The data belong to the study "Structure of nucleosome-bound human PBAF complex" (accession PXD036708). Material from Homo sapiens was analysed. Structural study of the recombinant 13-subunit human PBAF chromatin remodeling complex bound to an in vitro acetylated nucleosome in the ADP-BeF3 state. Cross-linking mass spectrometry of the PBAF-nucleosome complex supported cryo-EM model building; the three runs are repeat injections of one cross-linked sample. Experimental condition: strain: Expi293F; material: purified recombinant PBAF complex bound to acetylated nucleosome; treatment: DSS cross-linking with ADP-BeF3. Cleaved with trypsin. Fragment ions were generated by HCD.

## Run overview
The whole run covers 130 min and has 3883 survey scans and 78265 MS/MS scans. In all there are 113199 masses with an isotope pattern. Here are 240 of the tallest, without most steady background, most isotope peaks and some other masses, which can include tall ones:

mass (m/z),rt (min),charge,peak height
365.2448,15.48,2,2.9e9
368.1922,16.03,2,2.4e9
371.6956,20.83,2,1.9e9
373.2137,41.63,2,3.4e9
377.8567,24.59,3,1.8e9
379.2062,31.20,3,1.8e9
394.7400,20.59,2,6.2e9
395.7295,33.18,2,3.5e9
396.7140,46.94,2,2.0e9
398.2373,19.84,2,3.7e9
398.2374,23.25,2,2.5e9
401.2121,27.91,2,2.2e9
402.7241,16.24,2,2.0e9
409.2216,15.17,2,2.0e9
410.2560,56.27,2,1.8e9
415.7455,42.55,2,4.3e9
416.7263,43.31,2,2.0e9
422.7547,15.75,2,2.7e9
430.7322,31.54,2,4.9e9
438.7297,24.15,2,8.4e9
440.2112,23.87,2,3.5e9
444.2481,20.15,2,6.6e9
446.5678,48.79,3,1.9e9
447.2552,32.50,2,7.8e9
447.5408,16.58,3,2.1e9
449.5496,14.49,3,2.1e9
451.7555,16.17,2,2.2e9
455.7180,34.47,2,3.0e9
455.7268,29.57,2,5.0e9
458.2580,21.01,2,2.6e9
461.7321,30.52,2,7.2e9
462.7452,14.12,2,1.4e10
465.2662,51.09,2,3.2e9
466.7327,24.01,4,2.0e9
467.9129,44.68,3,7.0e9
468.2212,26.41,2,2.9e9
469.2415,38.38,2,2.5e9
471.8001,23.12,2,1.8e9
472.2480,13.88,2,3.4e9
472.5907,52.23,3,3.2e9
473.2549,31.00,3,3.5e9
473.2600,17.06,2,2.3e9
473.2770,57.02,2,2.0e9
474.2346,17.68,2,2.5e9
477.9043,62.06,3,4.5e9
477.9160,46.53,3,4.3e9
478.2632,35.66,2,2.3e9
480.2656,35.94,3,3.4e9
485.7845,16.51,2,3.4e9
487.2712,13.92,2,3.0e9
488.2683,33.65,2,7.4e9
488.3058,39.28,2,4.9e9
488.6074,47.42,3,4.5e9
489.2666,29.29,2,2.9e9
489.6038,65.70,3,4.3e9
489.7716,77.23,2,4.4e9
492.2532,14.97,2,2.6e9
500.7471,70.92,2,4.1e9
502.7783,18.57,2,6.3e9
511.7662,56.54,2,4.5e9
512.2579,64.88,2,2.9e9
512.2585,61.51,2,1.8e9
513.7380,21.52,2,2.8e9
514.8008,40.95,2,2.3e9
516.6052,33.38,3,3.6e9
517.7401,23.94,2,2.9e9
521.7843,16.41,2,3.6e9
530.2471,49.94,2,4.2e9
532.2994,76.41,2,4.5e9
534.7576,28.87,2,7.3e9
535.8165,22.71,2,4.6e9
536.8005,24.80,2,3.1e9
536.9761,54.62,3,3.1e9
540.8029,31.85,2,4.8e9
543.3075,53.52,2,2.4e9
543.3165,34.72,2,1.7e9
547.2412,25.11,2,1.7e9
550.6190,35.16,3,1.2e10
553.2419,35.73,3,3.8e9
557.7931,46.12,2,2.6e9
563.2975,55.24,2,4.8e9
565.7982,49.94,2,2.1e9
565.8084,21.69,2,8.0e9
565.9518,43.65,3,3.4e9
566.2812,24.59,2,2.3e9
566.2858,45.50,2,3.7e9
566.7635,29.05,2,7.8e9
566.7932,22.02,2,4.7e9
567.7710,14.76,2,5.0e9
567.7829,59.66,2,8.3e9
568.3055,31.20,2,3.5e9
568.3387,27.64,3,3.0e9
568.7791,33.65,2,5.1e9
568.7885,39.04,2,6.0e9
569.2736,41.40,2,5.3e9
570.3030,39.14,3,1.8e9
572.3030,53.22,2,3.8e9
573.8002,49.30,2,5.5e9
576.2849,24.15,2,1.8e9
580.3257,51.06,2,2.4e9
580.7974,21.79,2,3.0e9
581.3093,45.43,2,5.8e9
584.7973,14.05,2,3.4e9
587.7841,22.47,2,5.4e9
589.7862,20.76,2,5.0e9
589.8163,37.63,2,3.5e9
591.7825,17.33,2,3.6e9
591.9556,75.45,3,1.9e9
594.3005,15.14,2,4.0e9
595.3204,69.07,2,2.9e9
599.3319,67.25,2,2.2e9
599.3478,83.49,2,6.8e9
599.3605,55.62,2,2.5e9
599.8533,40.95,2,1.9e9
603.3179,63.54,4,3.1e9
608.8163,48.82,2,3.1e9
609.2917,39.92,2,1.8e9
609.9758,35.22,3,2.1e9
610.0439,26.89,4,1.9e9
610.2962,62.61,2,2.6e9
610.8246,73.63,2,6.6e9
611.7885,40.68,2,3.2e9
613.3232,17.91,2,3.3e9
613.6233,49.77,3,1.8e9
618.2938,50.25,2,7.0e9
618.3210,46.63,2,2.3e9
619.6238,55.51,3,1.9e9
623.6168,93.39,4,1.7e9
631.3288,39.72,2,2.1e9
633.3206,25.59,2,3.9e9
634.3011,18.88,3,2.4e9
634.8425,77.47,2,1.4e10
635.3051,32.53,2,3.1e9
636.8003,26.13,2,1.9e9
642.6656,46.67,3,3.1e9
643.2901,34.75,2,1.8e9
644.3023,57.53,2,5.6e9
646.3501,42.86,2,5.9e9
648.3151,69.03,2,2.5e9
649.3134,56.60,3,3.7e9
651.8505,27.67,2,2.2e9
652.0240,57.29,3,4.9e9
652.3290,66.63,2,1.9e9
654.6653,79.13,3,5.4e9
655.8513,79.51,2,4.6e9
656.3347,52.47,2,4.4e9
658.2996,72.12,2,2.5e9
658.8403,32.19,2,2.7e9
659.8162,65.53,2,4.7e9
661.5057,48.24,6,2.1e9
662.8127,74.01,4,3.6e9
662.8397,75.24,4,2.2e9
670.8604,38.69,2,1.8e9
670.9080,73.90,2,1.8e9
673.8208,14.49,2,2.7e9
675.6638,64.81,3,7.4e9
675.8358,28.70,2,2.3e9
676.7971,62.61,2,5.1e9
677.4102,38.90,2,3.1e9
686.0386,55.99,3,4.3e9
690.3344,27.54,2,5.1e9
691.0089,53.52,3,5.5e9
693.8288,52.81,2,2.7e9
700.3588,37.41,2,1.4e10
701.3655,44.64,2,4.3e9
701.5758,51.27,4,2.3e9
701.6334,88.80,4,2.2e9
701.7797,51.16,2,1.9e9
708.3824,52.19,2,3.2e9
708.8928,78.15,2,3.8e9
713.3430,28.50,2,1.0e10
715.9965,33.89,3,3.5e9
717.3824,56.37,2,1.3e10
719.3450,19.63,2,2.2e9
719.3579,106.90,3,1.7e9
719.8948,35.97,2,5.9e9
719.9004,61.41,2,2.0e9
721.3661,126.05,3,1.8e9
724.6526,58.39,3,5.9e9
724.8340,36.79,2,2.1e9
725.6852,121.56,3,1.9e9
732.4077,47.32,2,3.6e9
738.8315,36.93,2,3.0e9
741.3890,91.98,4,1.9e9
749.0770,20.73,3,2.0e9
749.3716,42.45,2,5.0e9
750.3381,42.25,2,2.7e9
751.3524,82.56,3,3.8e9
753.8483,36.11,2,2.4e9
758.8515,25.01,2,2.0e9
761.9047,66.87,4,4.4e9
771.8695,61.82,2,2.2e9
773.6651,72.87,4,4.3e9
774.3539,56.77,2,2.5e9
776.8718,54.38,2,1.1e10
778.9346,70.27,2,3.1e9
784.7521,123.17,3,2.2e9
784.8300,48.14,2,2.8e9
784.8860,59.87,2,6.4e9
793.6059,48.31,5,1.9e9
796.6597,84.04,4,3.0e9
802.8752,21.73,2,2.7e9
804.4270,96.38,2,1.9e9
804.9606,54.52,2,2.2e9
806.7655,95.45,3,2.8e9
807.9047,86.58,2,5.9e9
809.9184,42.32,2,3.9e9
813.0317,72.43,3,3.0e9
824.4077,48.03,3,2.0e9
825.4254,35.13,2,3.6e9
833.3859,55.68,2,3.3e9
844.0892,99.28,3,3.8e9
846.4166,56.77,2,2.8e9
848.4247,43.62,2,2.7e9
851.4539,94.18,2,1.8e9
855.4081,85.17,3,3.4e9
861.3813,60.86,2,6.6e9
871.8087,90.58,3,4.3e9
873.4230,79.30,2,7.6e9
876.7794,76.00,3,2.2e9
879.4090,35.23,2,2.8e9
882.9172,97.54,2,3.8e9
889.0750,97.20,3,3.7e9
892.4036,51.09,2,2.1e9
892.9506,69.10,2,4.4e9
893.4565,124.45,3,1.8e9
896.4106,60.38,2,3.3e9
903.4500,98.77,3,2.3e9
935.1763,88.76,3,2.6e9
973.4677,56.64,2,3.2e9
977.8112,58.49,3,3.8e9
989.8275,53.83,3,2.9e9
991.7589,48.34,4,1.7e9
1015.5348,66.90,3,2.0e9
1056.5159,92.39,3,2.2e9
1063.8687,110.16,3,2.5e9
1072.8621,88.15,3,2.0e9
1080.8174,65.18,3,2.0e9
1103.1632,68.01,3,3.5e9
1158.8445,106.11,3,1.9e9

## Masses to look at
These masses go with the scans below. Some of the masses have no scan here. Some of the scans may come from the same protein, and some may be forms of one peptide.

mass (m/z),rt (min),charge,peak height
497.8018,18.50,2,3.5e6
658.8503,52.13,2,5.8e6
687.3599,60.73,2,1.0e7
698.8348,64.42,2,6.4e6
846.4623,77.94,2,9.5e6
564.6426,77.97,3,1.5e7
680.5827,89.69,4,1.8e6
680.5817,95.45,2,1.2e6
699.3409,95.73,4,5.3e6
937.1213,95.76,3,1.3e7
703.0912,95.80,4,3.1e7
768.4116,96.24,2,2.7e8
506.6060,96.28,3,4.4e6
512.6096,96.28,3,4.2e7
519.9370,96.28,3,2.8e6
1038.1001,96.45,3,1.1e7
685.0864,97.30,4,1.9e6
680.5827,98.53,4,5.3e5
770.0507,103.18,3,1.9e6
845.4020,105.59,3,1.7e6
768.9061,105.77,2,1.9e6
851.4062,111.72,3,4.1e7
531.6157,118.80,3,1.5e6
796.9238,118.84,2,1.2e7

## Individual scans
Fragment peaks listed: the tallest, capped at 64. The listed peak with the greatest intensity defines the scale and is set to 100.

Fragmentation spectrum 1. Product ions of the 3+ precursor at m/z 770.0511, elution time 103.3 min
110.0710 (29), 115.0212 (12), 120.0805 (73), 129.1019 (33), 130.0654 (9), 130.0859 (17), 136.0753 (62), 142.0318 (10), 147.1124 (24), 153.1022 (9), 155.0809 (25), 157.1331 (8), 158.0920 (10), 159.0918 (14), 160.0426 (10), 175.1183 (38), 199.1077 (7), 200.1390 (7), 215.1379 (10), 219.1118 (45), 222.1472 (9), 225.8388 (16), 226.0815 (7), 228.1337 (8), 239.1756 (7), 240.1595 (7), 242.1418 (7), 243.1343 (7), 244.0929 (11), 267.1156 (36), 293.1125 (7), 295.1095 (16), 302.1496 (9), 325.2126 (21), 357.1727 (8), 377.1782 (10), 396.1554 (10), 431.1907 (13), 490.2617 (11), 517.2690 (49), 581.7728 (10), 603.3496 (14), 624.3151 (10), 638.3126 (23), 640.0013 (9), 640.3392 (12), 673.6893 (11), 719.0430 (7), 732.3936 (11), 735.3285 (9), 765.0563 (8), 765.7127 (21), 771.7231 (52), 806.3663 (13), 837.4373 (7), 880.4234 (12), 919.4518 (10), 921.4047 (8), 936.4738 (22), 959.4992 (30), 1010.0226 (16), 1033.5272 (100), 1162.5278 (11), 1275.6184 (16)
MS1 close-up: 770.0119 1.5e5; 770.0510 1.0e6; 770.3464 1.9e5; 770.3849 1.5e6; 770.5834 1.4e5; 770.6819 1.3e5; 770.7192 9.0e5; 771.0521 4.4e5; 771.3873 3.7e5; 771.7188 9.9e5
ID: GKDSEFAAIENLPGFELLSDR
Reliability: near certain
From: Transcriptional adapter 2-beta (TADA2B, Q86TJ2)
Interpreted peaks:
120.0805  immonium F
158.0920  y1-NH3+
175.1183  y1+
302.1496  internal-PGF
377.1782  y3+
431.1907  internal-PGFE
490.2617  y4+
517.2690  y9++
581.7728  b11++
603.3496  y5+
638.3126  b12++
732.3936  y6+
735.3285  b7+
806.3663  b8+
919.4518  b9+
936.4738  y8+
1033.5272  y9+
1162.5278  b11+
1275.6184  b12+

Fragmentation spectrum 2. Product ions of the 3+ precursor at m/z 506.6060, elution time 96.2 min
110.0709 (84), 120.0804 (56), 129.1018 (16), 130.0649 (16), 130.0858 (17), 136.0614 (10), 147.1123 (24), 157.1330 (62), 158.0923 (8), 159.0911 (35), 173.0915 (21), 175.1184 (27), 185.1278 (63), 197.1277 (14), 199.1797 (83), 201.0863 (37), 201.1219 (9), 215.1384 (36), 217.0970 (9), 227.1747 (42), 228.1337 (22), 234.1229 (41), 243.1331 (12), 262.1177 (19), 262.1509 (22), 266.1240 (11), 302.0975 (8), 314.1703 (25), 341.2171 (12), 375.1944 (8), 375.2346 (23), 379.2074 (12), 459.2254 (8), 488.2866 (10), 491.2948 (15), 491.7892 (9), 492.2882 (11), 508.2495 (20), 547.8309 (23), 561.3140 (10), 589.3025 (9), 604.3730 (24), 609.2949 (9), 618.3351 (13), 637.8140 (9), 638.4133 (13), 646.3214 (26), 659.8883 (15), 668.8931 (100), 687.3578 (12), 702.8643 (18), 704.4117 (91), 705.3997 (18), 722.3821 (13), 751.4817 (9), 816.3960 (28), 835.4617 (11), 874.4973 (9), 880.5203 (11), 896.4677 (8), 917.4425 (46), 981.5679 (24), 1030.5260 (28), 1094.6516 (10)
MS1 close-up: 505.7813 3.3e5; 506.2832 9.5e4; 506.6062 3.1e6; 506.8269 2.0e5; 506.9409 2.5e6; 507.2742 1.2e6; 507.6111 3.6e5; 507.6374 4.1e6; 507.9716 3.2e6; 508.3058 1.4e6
ID: ILNFLTES[-18.0106]GWISR
Reliability: very likely
From: Transcriptional adapter 2-beta (TADA2B, Q86TJ2)
Interpreted peaks:
120.0804  immonium F
158.0923  y1-NH3+
159.0911  immonium W
175.1184  y1+
199.1797  a2+
227.1747  b2+
262.1509  y2+
341.2171  b3+
375.2346  y3+
459.2254  y8++
488.2866  b4+
561.3140  y4+
589.3025  y10++
618.3351  y5+
637.8140  y11-NH3++
646.3214  y11++
687.3578  y6+
702.8643  y12++
816.3960  y7+
917.4425  y8+
1030.5260  y9+

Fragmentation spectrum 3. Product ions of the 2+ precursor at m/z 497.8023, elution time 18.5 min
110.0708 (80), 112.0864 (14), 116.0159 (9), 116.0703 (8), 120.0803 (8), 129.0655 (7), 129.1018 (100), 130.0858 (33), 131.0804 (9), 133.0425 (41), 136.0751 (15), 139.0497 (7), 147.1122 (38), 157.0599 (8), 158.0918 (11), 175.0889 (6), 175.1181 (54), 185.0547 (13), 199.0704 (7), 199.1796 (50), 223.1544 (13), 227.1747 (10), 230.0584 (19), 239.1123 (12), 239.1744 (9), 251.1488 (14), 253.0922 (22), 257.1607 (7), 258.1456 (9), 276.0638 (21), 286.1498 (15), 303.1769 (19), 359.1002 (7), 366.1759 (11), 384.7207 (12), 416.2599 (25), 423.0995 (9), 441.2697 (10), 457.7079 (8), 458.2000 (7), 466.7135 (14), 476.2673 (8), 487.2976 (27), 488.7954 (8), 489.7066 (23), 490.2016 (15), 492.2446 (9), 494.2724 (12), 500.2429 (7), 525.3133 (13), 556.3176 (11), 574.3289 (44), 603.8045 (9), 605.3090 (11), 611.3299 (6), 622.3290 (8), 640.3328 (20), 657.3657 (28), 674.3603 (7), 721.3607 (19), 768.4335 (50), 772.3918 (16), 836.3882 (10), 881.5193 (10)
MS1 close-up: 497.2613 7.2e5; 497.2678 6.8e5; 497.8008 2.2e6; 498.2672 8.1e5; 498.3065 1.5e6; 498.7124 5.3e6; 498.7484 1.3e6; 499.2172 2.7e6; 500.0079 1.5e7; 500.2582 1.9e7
ID: IIKDHLQK
Reliability: near certain
From: Transcriptional adapter 2-beta (TADA2B, Q86TJ2)
Interpreted peaks:
110.0708  immonium H
129.1018  y1-H2O+
130.0858  y1-NH3+
147.1122  y1+
199.1796  a2+
227.1747  b2+
257.1607  y2-H2O+
258.1456  y2-NH3+
366.1759  internal-DHL
384.7207  y6++
488.7954  parent-H2O++
494.2724  internal-IKDH
525.3133  y4+
622.3290  y5-H2O+
640.3328  y5+
768.4335  y6+
881.5193  y7+

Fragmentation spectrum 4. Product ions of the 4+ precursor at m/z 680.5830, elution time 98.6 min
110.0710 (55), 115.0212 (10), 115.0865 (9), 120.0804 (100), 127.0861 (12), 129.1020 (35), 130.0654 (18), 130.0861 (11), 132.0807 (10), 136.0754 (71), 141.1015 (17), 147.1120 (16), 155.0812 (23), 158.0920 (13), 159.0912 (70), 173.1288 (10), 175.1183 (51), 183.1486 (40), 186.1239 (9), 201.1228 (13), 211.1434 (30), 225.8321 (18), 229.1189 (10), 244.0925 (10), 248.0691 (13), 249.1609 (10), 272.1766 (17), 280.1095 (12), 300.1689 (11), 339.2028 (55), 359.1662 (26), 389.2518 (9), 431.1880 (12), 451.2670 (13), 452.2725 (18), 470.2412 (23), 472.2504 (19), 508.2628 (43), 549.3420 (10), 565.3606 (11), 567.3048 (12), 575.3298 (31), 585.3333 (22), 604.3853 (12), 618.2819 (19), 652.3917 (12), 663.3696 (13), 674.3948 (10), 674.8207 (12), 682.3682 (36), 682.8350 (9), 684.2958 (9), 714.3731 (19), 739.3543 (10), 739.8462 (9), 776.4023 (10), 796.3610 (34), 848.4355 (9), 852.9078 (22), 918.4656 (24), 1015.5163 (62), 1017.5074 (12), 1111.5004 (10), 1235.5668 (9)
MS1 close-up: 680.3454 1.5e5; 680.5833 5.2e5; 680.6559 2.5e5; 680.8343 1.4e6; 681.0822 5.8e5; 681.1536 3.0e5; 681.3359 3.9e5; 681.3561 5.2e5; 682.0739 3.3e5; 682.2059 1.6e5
ID: GKEDGKDSEFAAIENLPGFELLSD[-18.0106]R
Reliability: toss-up
Next best: GKEDGKDSEFAAIENLPGFELLS[-18.0106]DR - long shot
These differ only in where the modification sits.
From: Transcriptional adapter 2-beta (TADA2B, Q86TJ2)
Interpreted peaks, taking the likeliest candidate:
120.0804  immonium F
158.0920  y1-NH3+
175.1183  y1+
186.1239  b2+
359.1662  y3+
431.1880  internal-PGFE
472.2504  y4+
508.2628  y9++
585.3333  y5+
618.2819  b12++
674.8207  b13++
714.3731  y6+
796.3610  b15++
852.9078  b16++
918.4656  y8+
1015.5163  y9+

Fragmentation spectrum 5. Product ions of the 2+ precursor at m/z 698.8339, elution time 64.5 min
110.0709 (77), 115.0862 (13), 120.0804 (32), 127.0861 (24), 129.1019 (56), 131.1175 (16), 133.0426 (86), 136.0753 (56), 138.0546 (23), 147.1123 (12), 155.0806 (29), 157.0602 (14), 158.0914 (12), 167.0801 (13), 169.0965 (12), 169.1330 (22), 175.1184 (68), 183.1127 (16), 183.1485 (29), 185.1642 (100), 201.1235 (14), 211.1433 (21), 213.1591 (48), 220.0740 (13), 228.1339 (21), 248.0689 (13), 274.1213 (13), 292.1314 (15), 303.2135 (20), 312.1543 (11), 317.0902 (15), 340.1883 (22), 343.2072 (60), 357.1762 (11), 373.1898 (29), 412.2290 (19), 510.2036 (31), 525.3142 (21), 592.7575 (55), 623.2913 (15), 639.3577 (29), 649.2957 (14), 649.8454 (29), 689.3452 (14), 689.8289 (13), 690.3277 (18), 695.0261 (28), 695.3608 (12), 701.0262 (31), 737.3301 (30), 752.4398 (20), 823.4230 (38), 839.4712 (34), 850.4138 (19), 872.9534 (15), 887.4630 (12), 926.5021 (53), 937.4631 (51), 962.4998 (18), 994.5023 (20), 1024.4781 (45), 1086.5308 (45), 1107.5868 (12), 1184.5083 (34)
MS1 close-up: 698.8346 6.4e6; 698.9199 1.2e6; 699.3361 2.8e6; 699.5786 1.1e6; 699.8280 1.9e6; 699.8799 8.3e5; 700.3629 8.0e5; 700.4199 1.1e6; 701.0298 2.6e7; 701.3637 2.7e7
ID: VLC[+57.0215]SSLNLS[+79.9663]PAR
Reliability: near certain
From: Transcriptional adapter 2-beta (TADA2B, Q86TJ2)
Interpreted peaks:
133.0426  immonium C(cam)
158.0914  y1-NH3+
169.0965  internal-PA
175.1184  y1+
183.1127  internal-SL-H2O
185.1642  a2+
201.1235  internal-SL
213.1591  b2+
220.0740  internal-C[+57.0215]S-CO
228.1339  internal-LN
248.0689  internal-C[+57.0215]S
274.1213  internal-LC[+57.0215]
343.2072  y3+
373.1898  b3+
412.2290  y4-H3PO4+
510.2036  y4+
525.3142  y5-H3PO4+
592.7575  y10++
623.2913  y5+
639.3577  y6-H3PO4+
649.2957  y11++
649.8454  parent-H3PO4++
689.8289  parent-H2O++
690.3277  parent-H2O++ 13C
737.3301  y6+
752.4398  y7-H3PO4+
839.4712  y8-H3PO4+
850.4138  y7+
887.4630  b8+
926.5021  y9-H3PO4+
1024.4781  y9+
1086.5308  y10-H3PO4+
1184.5083  y10+

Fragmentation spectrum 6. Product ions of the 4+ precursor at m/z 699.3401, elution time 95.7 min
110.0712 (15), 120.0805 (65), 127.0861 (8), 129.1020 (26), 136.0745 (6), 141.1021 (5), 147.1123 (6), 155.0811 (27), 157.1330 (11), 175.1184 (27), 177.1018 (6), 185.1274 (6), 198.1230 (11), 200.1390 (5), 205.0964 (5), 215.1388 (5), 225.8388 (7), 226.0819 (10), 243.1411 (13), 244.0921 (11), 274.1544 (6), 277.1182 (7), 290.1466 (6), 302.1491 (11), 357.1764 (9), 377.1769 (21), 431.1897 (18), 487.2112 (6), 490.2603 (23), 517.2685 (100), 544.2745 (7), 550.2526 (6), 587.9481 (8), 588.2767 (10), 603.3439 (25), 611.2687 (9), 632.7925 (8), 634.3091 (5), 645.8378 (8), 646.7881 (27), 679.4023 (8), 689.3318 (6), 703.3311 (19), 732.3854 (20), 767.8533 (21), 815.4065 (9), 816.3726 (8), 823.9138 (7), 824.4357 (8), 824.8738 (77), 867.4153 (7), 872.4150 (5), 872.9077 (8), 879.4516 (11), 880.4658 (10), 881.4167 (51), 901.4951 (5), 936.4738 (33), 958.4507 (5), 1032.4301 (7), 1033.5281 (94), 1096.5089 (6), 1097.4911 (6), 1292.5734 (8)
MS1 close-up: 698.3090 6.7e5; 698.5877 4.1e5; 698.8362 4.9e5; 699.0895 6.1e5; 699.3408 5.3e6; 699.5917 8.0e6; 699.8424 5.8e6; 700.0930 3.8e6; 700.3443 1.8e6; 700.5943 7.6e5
ID: GK[+57.0215]EDGKDSEFAAIENLPGFELLSDR
Reliability: long shot
Next best: [+57.0215]-GKEDGKDSEFAAIENLPGFELLSDR - long shot; GKEDGK[+57.0215]DSEFAAIENLPGFELLSDR - long shot
These differ only in where the modification sits.
From: Transcriptional adapter 2-beta (TADA2B, Q86TJ2), if the peptide is right
Interpreted peaks, taking the likeliest candidate:
120.0805  immonium F
127.0861  internal-PG-CO
155.0811  internal-PG
157.1330  internal-AI-CO
175.1184  y1+
177.1018  internal-GF-CO
185.1274  internal-AI
205.0964  internal-GF
226.0819  internal-EN-H2O
243.1411  b2+
244.0921  internal-EN
277.1182  internal-EF
290.1466  y2+
302.1491  internal-PGF
357.1764  internal-IEN
377.1769  y3+
431.1897  internal-PGFE
487.2112  b4+
490.2603  y4+
517.2685  y9++
544.2745  internal-PGFEL
550.2526  b15+++
587.9481  b16+++
603.3439  y5+
611.2687  b11++
646.7881  b12++
703.3311  b13++
732.3854  y6+
767.8533  b14++
824.8738  b15++
872.4150  b16-H2O++
872.9077  b16-NH3++
879.4516  y7+
881.4167  b16++
936.4738  y8+
958.4507  b18++
1033.5281  y9+
1096.5089  b20++
1292.5734  b12+

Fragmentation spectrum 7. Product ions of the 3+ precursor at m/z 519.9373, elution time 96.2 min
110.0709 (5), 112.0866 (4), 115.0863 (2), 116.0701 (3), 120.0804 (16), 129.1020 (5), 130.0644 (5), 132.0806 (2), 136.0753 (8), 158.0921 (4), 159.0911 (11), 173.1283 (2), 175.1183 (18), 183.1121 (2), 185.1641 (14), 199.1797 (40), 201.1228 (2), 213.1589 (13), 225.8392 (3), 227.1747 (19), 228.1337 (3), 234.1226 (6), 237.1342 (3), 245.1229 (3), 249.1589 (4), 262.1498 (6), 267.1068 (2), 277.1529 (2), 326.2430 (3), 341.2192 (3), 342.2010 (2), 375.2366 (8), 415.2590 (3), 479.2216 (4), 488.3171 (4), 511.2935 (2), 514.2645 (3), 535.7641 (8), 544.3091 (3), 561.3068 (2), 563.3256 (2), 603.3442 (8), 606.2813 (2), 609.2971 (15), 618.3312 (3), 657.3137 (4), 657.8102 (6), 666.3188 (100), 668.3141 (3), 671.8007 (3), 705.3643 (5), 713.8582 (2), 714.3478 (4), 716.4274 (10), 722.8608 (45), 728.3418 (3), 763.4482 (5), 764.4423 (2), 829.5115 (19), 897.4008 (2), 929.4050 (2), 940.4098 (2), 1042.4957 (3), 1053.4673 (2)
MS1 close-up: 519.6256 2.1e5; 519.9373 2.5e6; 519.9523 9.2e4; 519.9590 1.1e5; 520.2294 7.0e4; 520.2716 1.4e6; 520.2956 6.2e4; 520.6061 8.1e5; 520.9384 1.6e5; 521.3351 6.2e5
Against scan 2, the neutral mass is about 39.99 Da heavier. The peaks in common include that scan's b2+, b3+, y1+, y2+, y3+, y4+ and y5+. Moved by the same mass, divided by the ion's charge: that scan's y8++ to 479.2216, y10++ to 609.2971, y11++ to 666.3188, y12++ to 722.8608.
ID: ILNFLTESGWISR + a sodium ion in place of a proton (+21.982 Da) (site open)
Reliability: very likely
From: Transcriptional adapter 2-beta (TADA2B, Q86TJ2)
Interpreted peaks:
112.0866  immonium R-NH3
120.0804  immonium F
158.0921  y1-NH3+
159.0911  immonium W
173.1283  internal-IS-CO
175.1183  y1+
183.1121  internal-IS-H2O
199.1797  a2+
201.1228  internal-IS
227.1747  b2+
228.1337  internal-LN
245.1229  y2-NH3+
262.1498  y2+
341.2192  b3+
375.2366  y3+
479.2216  y8++
514.2645  parent-NH3+++
535.7641  y9++
561.3068  y4+
609.2971  y10++
618.3312  y5+
657.3137  y11-H2O++
657.8102  y11-NH3++
666.3188  y11++
705.3643  y6+
713.8582  y12-H2O++
714.3478  y12-NH3++
722.8608  y12++
940.4098  y8-NH3+

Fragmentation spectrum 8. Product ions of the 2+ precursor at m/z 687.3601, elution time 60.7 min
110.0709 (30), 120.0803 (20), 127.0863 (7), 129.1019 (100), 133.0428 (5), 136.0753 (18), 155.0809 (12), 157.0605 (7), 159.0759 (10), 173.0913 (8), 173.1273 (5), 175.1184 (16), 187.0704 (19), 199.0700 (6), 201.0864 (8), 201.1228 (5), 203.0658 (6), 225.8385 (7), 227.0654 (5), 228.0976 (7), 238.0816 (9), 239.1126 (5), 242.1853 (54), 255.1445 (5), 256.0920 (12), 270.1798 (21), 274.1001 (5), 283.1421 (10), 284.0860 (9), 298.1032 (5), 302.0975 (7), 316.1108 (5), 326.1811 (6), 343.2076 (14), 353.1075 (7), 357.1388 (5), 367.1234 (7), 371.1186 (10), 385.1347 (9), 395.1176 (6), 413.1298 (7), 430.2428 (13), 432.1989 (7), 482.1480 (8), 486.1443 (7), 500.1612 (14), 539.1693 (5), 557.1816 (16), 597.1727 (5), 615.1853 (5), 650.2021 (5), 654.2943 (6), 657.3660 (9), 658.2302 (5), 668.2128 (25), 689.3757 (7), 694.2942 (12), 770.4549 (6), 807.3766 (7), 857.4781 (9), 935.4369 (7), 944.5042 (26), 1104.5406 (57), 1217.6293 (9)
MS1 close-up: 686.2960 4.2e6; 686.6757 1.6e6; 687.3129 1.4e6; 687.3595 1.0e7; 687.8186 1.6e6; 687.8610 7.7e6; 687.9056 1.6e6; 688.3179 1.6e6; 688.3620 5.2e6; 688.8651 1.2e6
ID: [+57.0215]-VLC[+57.0215]SSLNLSPAR
Reliability: likely
From: Transcriptional adapter 2-beta (TADA2B, Q86TJ2), if the peptide is right
Interpreted peaks:
129.1019  a1+
133.0428  immonium C(cam)
173.1273  internal-SL-CO
175.1184  y1+
201.1228  internal-SL
242.1853  a2+
270.1798  b2+
326.1811  y3-NH3+
343.2076  y3+
430.2428  y4+
657.3660  y6+
770.4549  y7+
857.4781  y8+
1104.5406  y10+
1217.6293  y11+

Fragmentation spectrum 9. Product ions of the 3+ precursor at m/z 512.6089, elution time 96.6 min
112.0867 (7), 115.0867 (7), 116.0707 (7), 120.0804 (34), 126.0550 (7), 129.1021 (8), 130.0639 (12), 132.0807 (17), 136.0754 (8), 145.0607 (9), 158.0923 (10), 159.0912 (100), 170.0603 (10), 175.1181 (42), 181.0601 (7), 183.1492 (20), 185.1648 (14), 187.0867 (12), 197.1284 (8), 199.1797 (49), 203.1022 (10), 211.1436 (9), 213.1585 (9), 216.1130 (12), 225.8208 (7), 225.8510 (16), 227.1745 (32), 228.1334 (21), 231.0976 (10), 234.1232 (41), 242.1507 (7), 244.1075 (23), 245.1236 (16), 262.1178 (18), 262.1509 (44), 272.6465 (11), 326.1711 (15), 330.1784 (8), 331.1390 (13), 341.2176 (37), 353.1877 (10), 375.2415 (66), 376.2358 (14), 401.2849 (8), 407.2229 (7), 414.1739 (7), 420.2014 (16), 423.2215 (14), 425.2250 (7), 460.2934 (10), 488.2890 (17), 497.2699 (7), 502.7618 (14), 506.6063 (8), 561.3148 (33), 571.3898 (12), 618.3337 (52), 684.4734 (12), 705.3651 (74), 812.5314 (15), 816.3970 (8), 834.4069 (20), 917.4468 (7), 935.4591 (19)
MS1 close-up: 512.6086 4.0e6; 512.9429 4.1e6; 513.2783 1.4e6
Compared with scan 2, the neutral mass is about 18.01 Da heavier. The peaks in common include that scan's b2+, b3+, b4+, y1+, y2+, y3+, y4+ and y5+. Shifted by that mass: scan 2's y6+ to 705.3651, y7+ to 834.4069, y8+ to 935.4591.
ID: ILNFLTESGWISR
Reliability: near certain
From: Transcriptional adapter 2-beta (TADA2B, Q86TJ2)
Interpreted peaks:
112.0867  immonium R-NH3
120.0804  immonium F
145.0607  internal-SG
158.0923  y1-NH3+
159.0912  immonium W
175.1181  y1+
199.1797  a2+
203.1022  internal-TE-CO
216.1130  internal-GW-CO
227.1745  b2+
228.1334  internal-LN
231.0976  internal-TE
234.1232  internal-NF-CO
244.1075  internal-GW
245.1236  y2-NH3+
262.1178  internal-NF
262.1509  y2+
272.6465  y4-NH3++
331.1390  internal-SGW
341.2176  b3+
353.1877  y6++
375.2415  y3+
460.2934  a4+
488.2890  b4+
506.6063  parent-H2O+++
561.3148  y4+
618.3337  y5+
705.3651  y6+
816.3970  y7-H2O+
834.4069  y7+
917.4468  y8-H2O+
935.4591  y8+

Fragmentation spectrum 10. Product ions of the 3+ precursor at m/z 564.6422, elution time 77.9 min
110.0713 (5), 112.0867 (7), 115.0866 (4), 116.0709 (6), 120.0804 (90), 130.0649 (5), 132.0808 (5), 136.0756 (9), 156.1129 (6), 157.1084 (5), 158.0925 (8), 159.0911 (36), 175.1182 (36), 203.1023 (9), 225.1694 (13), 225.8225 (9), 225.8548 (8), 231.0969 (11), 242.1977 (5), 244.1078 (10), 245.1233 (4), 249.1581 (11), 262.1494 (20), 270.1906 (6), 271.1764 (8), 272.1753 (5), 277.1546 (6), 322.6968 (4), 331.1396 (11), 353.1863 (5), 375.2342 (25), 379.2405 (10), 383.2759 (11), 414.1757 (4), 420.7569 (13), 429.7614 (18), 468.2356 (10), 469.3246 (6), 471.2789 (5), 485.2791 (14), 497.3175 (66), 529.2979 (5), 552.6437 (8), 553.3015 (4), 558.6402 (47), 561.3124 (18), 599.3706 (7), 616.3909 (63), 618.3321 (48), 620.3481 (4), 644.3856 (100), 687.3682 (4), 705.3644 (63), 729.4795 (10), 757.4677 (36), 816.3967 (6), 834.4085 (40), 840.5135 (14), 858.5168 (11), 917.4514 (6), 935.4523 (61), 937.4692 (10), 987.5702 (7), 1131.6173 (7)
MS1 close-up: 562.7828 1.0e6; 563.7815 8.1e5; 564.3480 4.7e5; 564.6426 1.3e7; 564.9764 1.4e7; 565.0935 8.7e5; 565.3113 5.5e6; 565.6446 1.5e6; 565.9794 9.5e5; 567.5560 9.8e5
Compared with scan 9, the neutral mass is about 156.10 Da heavier. Shared peaks include that scan's y2+, y3+, y4+, y5+, y6+, y6++, y7+ and y8+. Shifted by that mass: that scan's b2+ to 383.2759 (b3+ here), b3+ to 497.3175 (b4+ here), b4+ to 644.3856 (b5+ here).
ID: RILNFLTESGWISR
Reliability: near certain
From: Transcriptional adapter 2-beta (TADA2B, Q86TJ2)
Interpreted peaks:
112.0867  immonium R-NH3
120.0804  immonium F
157.1084  y1-H2O+
158.0925  y1-NH3+
159.0911  immonium W
175.1182  y1+
203.1023  internal-TE-CO
231.0969  internal-TE
242.1977  a2+
244.1078  internal-GW
245.1233  y2-NH3+
262.1494  y2+
270.1906  b2+
322.6968  b5++
331.1396  internal-SGW
353.1863  y6++
375.2342  y3+
379.2405  b6++
383.2759  b3+
420.7569  b7-H2O++
429.7614  b7++
468.2356  y8++
469.3246  a4+
485.2791  b8-H2O++
497.3175  b4+
558.6402  parent-H2O+++
561.3124  y4+
616.3909  a5+
618.3321  y5+
644.3856  b5+
705.3644  y6+
729.4795  a6+
757.4677  b6+
816.3967  y7-H2O+
834.4085  y7+
840.5135  b7-H2O+
858.5168  b7+
917.4514  y8-H2O+
935.4523  y8+
1131.6173  b10+

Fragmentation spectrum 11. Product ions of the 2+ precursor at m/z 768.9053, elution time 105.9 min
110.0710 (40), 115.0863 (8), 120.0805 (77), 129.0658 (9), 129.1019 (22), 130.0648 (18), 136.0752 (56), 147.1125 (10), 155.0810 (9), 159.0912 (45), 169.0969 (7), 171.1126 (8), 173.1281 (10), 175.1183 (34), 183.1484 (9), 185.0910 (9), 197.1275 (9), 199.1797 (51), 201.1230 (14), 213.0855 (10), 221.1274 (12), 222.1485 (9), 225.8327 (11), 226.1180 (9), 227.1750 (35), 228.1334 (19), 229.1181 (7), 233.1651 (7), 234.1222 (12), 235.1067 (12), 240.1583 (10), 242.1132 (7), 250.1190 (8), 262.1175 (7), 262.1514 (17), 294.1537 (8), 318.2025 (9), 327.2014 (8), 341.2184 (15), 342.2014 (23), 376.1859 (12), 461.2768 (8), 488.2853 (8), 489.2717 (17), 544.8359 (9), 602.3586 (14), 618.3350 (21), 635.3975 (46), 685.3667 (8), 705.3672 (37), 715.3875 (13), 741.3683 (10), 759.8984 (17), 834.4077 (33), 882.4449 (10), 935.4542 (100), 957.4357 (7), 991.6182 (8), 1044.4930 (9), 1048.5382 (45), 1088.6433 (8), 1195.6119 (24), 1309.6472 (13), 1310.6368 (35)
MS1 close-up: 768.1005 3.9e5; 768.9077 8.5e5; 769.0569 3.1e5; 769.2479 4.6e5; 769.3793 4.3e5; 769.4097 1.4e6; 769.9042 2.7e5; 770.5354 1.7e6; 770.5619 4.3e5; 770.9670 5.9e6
Against scan 9, this peptide measures about 0.99 Da heavier. Recurring here: that scan's b2+, y1+, y2+, y5+, y6+, y7+ and y8+. Moved by the same mass: that scan's b3+ to 342.2014, b4+ to 489.2717.
ID: ILN[+0.9840]FLTESGWISR
Reliability: near certain
From: Transcriptional adapter 2-beta (TADA2B, Q86TJ2)
Interpreted peaks:
120.0805  immonium F
159.0912  immonium W
173.1281  internal-IS-CO
175.1183  y1+
199.1797  a2+
201.1230  internal-IS
227.1750  b2+
229.1181  internal-LN[+0.9840]
262.1514  y2+
342.2014  b3+
376.1859  internal-LN[+0.9840]F
461.2768  a4+
489.2717  b4+
602.3586  b5+
618.3350  y5+
705.3672  y6+
759.8984  parent-H2O++
834.4077  y7+
935.4542  y8+
1048.5382  y9+
1195.6119  y10+
1310.6368  y11+

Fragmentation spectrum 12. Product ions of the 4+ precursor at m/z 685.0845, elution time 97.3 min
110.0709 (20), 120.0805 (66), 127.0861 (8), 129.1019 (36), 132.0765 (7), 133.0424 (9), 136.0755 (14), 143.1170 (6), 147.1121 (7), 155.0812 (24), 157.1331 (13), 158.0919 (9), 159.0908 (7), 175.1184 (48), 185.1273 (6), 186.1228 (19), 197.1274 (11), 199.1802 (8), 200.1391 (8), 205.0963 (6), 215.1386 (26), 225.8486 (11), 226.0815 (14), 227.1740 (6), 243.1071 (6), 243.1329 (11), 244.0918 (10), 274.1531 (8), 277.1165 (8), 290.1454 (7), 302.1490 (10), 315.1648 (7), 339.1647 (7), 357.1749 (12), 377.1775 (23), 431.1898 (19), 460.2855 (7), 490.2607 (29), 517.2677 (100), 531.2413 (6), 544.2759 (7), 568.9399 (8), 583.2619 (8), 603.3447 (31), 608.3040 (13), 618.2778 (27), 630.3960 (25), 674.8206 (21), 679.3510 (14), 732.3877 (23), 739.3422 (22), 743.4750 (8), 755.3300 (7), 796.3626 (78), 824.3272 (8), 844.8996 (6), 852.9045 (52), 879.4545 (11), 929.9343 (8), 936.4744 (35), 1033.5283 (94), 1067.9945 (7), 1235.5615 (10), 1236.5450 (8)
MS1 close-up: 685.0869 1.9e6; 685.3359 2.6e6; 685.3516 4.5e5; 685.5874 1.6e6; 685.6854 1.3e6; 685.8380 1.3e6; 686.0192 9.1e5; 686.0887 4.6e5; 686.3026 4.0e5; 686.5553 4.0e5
Relative to scan 1, the neutral mass is about 429.18 Da heavier. Shared peaks include scan 1's y1+, y3+, y4+, y5+, y6+, y8+, y9+ and y9++. Moved by the same mass, divided by the ion's charge: scan 1's b8+ to 1235.5615 (b12+ here), b11++ to 796.3626 (b15++ here), b12++ to 852.9045 (b16++ here).
ID: GKEDGKDSEFAAIENLPGFELLSDR
Reliability: near certain
From: Transcriptional adapter 2-beta (TADA2B, Q86TJ2)
Interpreted peaks:
120.0805  immonium F
127.0861  internal-PG-CO
155.0812  internal-PG
157.1331  internal-AI-CO
158.0919  y1-NH3+
175.1184  y1+
185.1273  internal-AI
186.1228  b2+
199.1802  internal-LL-CO
205.0963  internal-GF
215.1386  internal-IE-CO
226.0815  internal-EN-H2O
227.1740  internal-LL
243.1329  internal-IE
244.0918  internal-EN
277.1165  internal-EF
290.1454  y2+
302.1490  internal-PGF
315.1648  b3+
339.1647  internal-IEN-H2O
357.1749  internal-IEN
377.1775  y3+
431.1898  internal-PGFE
490.2607  y4+
517.2677  y9++
531.2413  b15+++
544.2759  internal-PGFEL
568.9399  b16+++
603.3447  y5+
618.2778  b12++
674.8206  b13++
732.3877  y6+
739.3422  b14++
796.3626  b15++
852.9045  b16++
879.4545  y7+
929.9343  b18++
936.4744  y8+
1033.5283  y9+
1067.9945  b20++
1235.5615  b12+

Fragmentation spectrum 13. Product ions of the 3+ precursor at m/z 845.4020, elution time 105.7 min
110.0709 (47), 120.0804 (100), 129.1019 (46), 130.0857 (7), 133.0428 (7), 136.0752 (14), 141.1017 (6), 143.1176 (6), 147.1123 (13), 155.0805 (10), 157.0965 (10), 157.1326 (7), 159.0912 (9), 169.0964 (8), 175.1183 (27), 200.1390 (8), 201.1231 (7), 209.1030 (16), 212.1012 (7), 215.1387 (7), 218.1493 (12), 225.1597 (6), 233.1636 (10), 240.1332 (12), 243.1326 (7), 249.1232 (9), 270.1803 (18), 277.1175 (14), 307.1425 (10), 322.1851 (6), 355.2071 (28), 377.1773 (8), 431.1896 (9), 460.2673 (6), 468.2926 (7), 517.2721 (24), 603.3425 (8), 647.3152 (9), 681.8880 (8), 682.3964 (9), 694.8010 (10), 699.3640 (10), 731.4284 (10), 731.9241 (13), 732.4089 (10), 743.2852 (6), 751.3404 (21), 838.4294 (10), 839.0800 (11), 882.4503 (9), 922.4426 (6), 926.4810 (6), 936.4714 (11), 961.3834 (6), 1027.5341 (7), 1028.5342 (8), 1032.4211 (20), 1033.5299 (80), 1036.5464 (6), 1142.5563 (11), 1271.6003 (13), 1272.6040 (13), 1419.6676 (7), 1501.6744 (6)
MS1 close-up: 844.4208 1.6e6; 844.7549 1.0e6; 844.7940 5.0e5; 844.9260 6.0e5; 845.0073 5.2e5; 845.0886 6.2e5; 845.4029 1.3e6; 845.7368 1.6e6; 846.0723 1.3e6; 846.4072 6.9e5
ID: unknown

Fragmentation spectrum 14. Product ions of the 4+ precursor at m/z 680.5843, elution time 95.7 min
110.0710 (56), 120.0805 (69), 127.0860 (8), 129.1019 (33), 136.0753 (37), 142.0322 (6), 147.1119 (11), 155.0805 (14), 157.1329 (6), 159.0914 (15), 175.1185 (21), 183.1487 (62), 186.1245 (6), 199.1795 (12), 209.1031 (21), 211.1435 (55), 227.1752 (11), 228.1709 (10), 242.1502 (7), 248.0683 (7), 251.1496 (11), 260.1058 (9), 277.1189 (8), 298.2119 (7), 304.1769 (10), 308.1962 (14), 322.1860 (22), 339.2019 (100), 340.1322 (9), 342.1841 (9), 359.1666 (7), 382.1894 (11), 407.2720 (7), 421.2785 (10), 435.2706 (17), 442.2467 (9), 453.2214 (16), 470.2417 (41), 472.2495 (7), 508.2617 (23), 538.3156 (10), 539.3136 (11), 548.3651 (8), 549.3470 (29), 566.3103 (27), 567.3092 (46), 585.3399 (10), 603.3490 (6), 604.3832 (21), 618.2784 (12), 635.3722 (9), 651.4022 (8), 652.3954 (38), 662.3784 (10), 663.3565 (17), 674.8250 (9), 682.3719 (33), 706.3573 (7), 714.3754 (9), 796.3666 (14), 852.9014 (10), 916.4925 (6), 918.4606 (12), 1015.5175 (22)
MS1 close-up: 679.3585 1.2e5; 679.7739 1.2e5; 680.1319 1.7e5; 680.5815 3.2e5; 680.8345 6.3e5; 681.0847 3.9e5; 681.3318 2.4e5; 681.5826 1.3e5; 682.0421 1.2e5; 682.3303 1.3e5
ID: GKEDGKDSEFAAIENLPGFELLSD[-18.0106]R
Reliability: long shot
Next best: GKEDGKDSEFAAIENLPGFELLS[-18.0106]DR - long shot
These differ only in where the modification sits.
From: Transcriptional adapter 2-beta (TADA2B, Q86TJ2), if the peptide is right
Interpreted peaks, taking the likeliest candidate:
120.0805  immonium F
175.1185  y1+
186.1245  b2+
359.1666  y3+
472.2495  y4+
508.2617  y9++
585.3399  y5+
618.2784  b12++
674.8250  b13++
714.3754  y6+
796.3666  b15++
852.9014  b16++
918.4606  y8+
1015.5175  y9+

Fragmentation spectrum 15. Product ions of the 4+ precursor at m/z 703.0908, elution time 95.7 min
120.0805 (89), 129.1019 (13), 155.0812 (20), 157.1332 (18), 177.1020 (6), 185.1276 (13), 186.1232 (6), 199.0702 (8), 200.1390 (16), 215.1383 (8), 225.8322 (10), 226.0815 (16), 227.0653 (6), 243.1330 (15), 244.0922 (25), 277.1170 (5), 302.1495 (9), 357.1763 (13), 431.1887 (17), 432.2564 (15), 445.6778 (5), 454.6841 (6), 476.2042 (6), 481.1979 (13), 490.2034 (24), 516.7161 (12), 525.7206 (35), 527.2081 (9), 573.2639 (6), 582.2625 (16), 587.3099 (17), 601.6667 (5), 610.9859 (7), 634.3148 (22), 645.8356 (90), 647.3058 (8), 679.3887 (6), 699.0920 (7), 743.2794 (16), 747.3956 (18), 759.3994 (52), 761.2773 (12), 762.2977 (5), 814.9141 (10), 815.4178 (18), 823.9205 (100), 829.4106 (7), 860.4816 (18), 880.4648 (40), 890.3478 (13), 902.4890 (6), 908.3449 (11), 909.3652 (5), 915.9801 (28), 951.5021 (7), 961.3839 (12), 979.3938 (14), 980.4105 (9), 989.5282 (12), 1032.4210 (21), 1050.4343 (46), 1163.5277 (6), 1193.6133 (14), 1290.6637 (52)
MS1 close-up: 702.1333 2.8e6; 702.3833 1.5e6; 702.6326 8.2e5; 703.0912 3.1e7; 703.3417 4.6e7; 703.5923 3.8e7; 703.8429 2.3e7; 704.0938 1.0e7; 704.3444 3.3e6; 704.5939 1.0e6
ID: EDGKDSEFAAIENLPGFELLSDREK
Reliability: near certain
From: Transcriptional adapter 2-beta (TADA2B, Q86TJ2)
Interpreted peaks:
120.0805  immonium F
129.1019  y1-H2O+
155.0812  internal-PG
157.1332  internal-AI-CO
185.1276  internal-AI
186.1232  internal-GK
215.1383  internal-IE-CO
226.0815  internal-EN-H2O
227.0653  b2-H2O+
243.1330  internal-IE
244.0922  internal-EN
277.1170  internal-EF
302.1495  internal-PGF
357.1763  internal-IEN
431.1887  internal-PGFE
432.2564  y3+
445.6778  b8-H2O++
454.6841  b8++
481.1979  b9-H2O++
490.2034  b9++
516.7161  b10-H2O++
525.7206  b10++
527.2081  b5-H2O+
582.2625  b11++
587.3099  y15+++
610.9859  y16+++
634.3148  y5+
645.8356  y11++
743.2794  b7-H2O+
747.3956  y6+
759.3994  y13++
814.9141  y14-H2O++
815.4178  y14-H2O++ 13C
823.9205  y14++
860.4816  y7+
880.4648  y15++
890.3478  b8-H2O+
915.9801  y16++
951.5021  y17++
961.3839  b9-H2O+
979.3938  b9+
989.5282  y8+
1032.4210  b10-H2O+
1050.4343  b10+
1163.5277  b11+
1193.6133  y10+
1290.6637  y11+

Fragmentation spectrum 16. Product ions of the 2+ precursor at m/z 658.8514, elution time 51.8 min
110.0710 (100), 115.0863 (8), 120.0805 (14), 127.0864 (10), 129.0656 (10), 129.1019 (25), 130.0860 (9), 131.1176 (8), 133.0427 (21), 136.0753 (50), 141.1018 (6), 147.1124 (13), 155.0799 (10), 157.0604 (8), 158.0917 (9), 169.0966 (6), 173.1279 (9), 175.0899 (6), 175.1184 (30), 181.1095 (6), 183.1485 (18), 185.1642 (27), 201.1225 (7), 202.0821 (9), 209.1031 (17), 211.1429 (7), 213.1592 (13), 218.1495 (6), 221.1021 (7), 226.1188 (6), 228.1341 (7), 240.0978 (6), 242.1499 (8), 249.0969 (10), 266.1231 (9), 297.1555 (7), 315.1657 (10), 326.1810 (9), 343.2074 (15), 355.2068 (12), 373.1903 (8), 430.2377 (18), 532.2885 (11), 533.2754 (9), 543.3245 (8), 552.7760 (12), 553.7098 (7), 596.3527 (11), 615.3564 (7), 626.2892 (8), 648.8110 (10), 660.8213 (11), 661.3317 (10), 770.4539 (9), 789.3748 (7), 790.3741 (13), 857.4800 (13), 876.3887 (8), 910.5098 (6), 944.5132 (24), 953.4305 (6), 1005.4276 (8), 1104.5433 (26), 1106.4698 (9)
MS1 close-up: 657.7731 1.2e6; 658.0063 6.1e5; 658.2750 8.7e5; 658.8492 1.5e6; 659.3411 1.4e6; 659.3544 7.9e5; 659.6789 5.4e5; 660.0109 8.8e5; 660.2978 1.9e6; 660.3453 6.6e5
Relative to scan 5, this peptide measures about 79.96 Da lighter. Shared peaks include that scan's b2+, b3+, y1+ and y3+. Moved by the same mass: that scan's y4+ to 430.2377, y5+ to 543.3245, y7+ to 770.4539, y9+ to 944.5132, y10+ to 1104.5433.
ID: VLC[+57.0215]SSLNLSPAR
Reliability: near certain
From: Transcriptional adapter 2-beta (TADA2B, Q86TJ2)
Interpreted peaks:
133.0427  immonium C(cam)
158.0917  y1-NH3+
175.1184  y1+
185.1642  a2+
213.1592  b2+
297.1555  internal-SLN-H2O
315.1657  internal-SLN
326.1810  y3-NH3+
343.2074  y3+
373.1903  b3+
430.2377  y4+
543.3245  y5+
552.7760  y10++
770.4539  y7+
857.4800  y8+
944.5132  y9+
1104.5433  y10+

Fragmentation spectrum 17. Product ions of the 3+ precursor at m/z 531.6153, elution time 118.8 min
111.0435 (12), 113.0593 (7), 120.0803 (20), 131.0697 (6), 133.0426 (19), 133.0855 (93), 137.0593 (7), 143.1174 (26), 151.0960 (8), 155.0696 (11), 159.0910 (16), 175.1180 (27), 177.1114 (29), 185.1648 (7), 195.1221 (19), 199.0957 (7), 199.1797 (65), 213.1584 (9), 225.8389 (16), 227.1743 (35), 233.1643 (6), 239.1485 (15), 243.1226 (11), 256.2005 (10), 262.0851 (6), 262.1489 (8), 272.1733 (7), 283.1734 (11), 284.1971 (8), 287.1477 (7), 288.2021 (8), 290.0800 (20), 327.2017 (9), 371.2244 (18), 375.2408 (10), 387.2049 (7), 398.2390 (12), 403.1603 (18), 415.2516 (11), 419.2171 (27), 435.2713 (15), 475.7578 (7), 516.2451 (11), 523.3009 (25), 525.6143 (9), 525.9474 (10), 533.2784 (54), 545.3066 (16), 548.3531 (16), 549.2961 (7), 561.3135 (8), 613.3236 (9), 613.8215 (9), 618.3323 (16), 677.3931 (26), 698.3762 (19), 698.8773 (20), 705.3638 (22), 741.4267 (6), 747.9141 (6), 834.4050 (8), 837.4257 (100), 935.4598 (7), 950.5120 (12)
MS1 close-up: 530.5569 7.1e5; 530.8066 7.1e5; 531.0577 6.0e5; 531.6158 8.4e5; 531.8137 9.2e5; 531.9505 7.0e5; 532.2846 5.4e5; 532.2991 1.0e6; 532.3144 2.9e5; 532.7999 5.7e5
Against scan 9, the neutral mass is about 57.02 Da heavier. Shared peaks include scan 9's y1+, y2+, y3+, y4+, y5+, y6+, y7+ and y8+. Shifted by that mass: scan 9's b2+ to 284.1971, b3+ to 398.2390, b4+ to 545.3066.
ID: [+57.0215]-ILNFLTESGWISR
Reliability: likely
From: Transcriptional adapter 2-beta (TADA2B, Q86TJ2), if the peptide is right
Interpreted peaks:
120.0803  immonium F
143.1174  a1+
159.0910  immonium W
175.1180  y1+
256.2005  a2+
262.1489  y2+
284.1971  b2+
375.2408  y3+
398.2390  b3+
525.6143  parent-H2O+++
525.9474  parent-NH3+++
545.3066  b4+
561.3135  y4+
618.3323  y5+
705.3638  y6+
741.4267  b6-H2O+
834.4050  y7+
935.4598  y8+

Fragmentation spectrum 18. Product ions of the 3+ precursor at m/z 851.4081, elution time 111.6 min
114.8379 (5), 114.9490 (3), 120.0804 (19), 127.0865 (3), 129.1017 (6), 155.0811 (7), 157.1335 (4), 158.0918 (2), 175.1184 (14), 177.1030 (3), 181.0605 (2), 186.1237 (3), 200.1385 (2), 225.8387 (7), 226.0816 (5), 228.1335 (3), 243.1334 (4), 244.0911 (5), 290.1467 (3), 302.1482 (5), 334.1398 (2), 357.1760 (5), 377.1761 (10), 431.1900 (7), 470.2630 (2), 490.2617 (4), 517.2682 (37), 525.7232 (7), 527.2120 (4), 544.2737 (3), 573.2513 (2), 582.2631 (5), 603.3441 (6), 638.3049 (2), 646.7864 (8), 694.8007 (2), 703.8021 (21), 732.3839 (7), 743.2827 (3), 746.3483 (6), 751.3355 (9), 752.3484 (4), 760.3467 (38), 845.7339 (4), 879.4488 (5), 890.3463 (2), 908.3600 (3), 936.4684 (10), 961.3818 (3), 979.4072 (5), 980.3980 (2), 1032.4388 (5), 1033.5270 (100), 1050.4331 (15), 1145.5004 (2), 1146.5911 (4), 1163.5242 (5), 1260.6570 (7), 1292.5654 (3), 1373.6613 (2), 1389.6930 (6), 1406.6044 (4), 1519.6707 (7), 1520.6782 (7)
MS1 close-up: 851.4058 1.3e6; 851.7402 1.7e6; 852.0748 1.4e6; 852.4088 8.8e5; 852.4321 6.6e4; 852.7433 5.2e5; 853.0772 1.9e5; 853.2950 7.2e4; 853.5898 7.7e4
Relative to scan 12, this peptide measures about 185.11 Da lighter. Shared peaks include that scan's y3+, y4+, y5+, y6+, y7+, y8+, y9+ and y9++. Shifted by that mass, divided by the ion's charge: that scan's b12+ to 1050.4331 (b10+ here), b12++ to 525.7232 (b10++ here), b13++ to 582.2631 (b11++ here), b14++ to 646.7864 (b12++ here), b15++ to 703.8021 (b13++ here).
ID: EDGKDSEFAAIENLPGFELLSDR
Reliability: near certain
From: Transcriptional adapter 2-beta (TADA2B, Q86TJ2)
Interpreted peaks:
120.0804  immonium F
127.0865  internal-PG-CO
155.0811  internal-PG
158.0918  y1-NH3+
175.1184  y1+
186.1237  internal-GK
200.1385  internal-NL-CO
226.0816  internal-EN-H2O
228.1335  internal-NL
243.1334  internal-IE
244.0911  internal-EN
290.1467  y2+
302.1482  internal-PGF
334.1398  internal-GFE
357.1760  internal-IEN
377.1761  y3+
431.1900  internal-PGFE
470.2630  internal-IENL
490.2617  y4+
517.2682  y9++
525.7232  b10++
527.2120  b5-H2O+
544.2737  internal-PGFEL
573.2513  b11-H2O++
582.2631  b11++
603.3441  y5+
646.7864  b12++
694.8007  b13-H2O++
703.8021  b13++
732.3839  y6+
743.2827  b7-H2O+
751.3355  b14-H2O++
760.3467  b14++
845.7339  parent-NH3+++
879.4488  y7+
890.3463  b8-H2O+
908.3600  b8+
936.4684  y8+
961.3818  b9-H2O+
979.4072  b9+
1032.4388  b10-H2O+
1033.5270  y9+
1050.4331  b10+
1145.5004  b11-H2O+
1163.5242  b11+
1260.6570  y11+
1292.5654  b12+
1389.6930  y12+
1406.6044  b13+
1519.6707  b14+
1520.6782  b14+ 13C

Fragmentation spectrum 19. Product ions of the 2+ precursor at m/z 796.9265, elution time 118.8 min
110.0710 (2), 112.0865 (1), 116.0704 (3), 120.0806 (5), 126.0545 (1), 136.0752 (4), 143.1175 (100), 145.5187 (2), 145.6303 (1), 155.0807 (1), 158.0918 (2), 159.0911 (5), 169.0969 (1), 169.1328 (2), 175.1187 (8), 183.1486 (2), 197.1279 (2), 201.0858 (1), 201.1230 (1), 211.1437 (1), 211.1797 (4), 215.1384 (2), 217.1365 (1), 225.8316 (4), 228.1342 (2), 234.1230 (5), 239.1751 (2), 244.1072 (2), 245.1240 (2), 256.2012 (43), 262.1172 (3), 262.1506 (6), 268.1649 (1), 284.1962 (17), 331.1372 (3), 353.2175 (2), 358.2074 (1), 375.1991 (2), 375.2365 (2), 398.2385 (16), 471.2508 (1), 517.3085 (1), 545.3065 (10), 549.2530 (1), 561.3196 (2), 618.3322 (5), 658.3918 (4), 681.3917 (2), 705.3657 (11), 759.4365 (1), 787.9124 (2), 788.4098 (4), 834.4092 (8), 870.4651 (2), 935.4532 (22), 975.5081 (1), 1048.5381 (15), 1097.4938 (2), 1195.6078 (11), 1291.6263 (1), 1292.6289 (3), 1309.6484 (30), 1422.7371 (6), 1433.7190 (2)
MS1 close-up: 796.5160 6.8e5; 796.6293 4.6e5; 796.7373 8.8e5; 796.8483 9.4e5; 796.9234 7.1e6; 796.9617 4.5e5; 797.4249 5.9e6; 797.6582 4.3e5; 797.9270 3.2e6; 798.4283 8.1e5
Relative to scan 9, this peptide measures about 57.03 Da heavier. The peaks in common include that scan's y1+, y2+, y3+, y5+, y6+, y7+ and y8+.
ID: [+57.0215]-ILNFLTESGWISR
Reliability: very likely
From: Transcriptional adapter 2-beta (TADA2B, Q86TJ2)
Interpreted peaks:
112.0865  immonium R-NH3
120.0806  immonium F
143.1175  a1+
158.0918  y1-NH3+
159.0911  immonium W
175.1187  y1+
197.1279  internal-LT-H2O
201.1230  internal-IS
215.1384  internal-LT
228.1342  internal-LN
234.1230  internal-NF-CO
244.1072  internal-GW
245.1240  y2-NH3+
256.2012  a2+
262.1172  internal-NF
262.1506  y2+
284.1962  b2+
331.1372  internal-SGW
358.2074  y3-NH3+
375.1991  internal-LNF
375.2365  y3+
398.2385  b3+
517.3085  a4+
545.3065  b4+
618.3322  y5+
658.3918  b5+
705.3657  y6+
759.4365  b6+
787.9124  parent-H2O++
788.4098  parent-NH3++
834.4092  y7+
870.4651  b7-H2O+
935.4532  y8+
975.5081  b8+
1048.5381  y9+
1195.6078  y10+
1292.6289  y11-NH3+
1309.6484  y11+
1422.7371  y12+

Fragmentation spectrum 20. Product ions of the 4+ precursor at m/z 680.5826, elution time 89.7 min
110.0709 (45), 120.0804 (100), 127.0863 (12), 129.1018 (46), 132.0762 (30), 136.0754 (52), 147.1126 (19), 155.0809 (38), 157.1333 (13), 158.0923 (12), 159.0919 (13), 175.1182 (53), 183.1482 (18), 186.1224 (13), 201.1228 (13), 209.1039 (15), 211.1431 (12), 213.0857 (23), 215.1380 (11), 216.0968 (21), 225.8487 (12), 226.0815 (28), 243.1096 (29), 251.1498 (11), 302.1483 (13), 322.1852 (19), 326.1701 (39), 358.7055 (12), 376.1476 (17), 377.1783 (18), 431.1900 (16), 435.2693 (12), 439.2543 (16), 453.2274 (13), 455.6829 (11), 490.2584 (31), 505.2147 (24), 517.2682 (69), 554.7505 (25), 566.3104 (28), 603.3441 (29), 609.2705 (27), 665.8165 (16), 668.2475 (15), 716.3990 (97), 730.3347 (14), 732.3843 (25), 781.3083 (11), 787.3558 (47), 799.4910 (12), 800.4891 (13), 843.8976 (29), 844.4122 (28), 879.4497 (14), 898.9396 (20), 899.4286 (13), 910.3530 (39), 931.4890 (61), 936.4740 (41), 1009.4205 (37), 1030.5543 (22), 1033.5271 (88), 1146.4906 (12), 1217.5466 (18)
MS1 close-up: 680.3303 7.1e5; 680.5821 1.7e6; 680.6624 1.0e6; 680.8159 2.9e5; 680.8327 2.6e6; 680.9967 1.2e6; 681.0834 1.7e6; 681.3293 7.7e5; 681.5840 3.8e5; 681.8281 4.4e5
ID: GKEDGKD[-18.0106]SEFAAIENLPGFELLSDR
Reliability: long shot
Next best: GKED[-18.0106]GKDSEFAAIENLPGFELLSDR - long shot; GKE[-18.0106]DGKDSEFAAIENLPGFELLSDR - long shot; GKEDGKDS[-18.0106]EFAAIENLPGFELLSDR - long shot
These differ only in where the modification sits.
From: Transcriptional adapter 2-beta (TADA2B, Q86TJ2), if the peptide is right
Interpreted peaks, taking the likeliest candidate:
120.0804  immonium F
158.0923  y1-NH3+
175.1182  y1+
186.1224  b2+
302.1483  internal-PGF
377.1783  y3+
431.1900  internal-PGFE
490.2584  y4+
517.2682  y9++
603.3441  y5+
609.2705  b12++
665.8165  b13++
730.3347  b14++
732.3843  y6+
787.3558  b15++
843.8976  b16++
879.4497  y7+
936.4740  y8+
1033.5271  y9+
1146.4906  b11+
1217.5466  b12+

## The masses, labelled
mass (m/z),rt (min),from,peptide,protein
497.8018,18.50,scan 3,IIKDHLQK,TADA2B
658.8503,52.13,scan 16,VLC[+57.0215]SSLNLSPAR,TADA2B
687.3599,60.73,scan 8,[+57.0215]-VLC[+57.0215]SSLNLSPAR (uncertain),"TADA2B, if the peptide is right"
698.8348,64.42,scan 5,VLC[+57.0215]SSLNLS[+79.9663]PAR,TADA2B
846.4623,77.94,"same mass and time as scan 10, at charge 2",RILNFLTESGWISR,TADA2B
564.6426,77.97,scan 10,RILNFLTESGWISR,TADA2B
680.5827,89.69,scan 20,GKEDGKD[-18.0106]SEFAAIENLPGFELLSDR (only a guess),"TADA2B, if the peptide is right"
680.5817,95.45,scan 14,GKEDGKDSEFAAIENLPGFELLSD[-18.0106]R (only a guess),"TADA2B, if the peptide is right"
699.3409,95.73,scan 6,GK[+57.0215]EDGKDSEFAAIENLPGFELLSDR (only a guess),"TADA2B, if the peptide is right"
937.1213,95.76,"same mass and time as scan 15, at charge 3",EDGKDSEFAAIENLPGFELLSDREK,TADA2B
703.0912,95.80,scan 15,EDGKDSEFAAIENLPGFELLSDREK,TADA2B
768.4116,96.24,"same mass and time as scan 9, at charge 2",ILNFLTESGWISR,TADA2B
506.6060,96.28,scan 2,ILNFLTES[-18.0106]GWISR,TADA2B
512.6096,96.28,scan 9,ILNFLTESGWISR,TADA2B
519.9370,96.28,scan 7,ILNFLTESGWISR with a sodium ion in place of a proton (+21.982 Da) (unlocalised),TADA2B
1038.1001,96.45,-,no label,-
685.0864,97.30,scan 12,GKEDGKDSEFAAIENLPGFELLSDR,TADA2B
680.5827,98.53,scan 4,GKEDGKDSEFAAIENLPGFELLSD[-18.0106]R (site uncertain),TADA2B
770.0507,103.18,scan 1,GKDSEFAAIENLPGFELLSDR,TADA2B
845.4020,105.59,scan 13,no label,-
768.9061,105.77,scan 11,ILN[+0.9840]FLTESGWISR,TADA2B
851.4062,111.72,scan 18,EDGKDSEFAAIENLPGFELLSDR,TADA2B
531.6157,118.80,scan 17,[+57.0215]-ILNFLTESGWISR (uncertain),"TADA2B, if the peptide is right"
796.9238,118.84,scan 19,[+57.0215]-ILNFLTESGWISR,TADA2B

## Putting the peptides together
- Scans 1, 2, 3, 4, 5, 7, 9, 10, 11, 12, 15, 16, 18 and 19: 8 peptides of Transcriptional adapter 2-beta (TADA2B, Q86TJ2). These scans cover residues 330-368, 376-383 and 404-417 of its 420 residues. Scans 6, 8, 14, 17 and 20 may belong here too.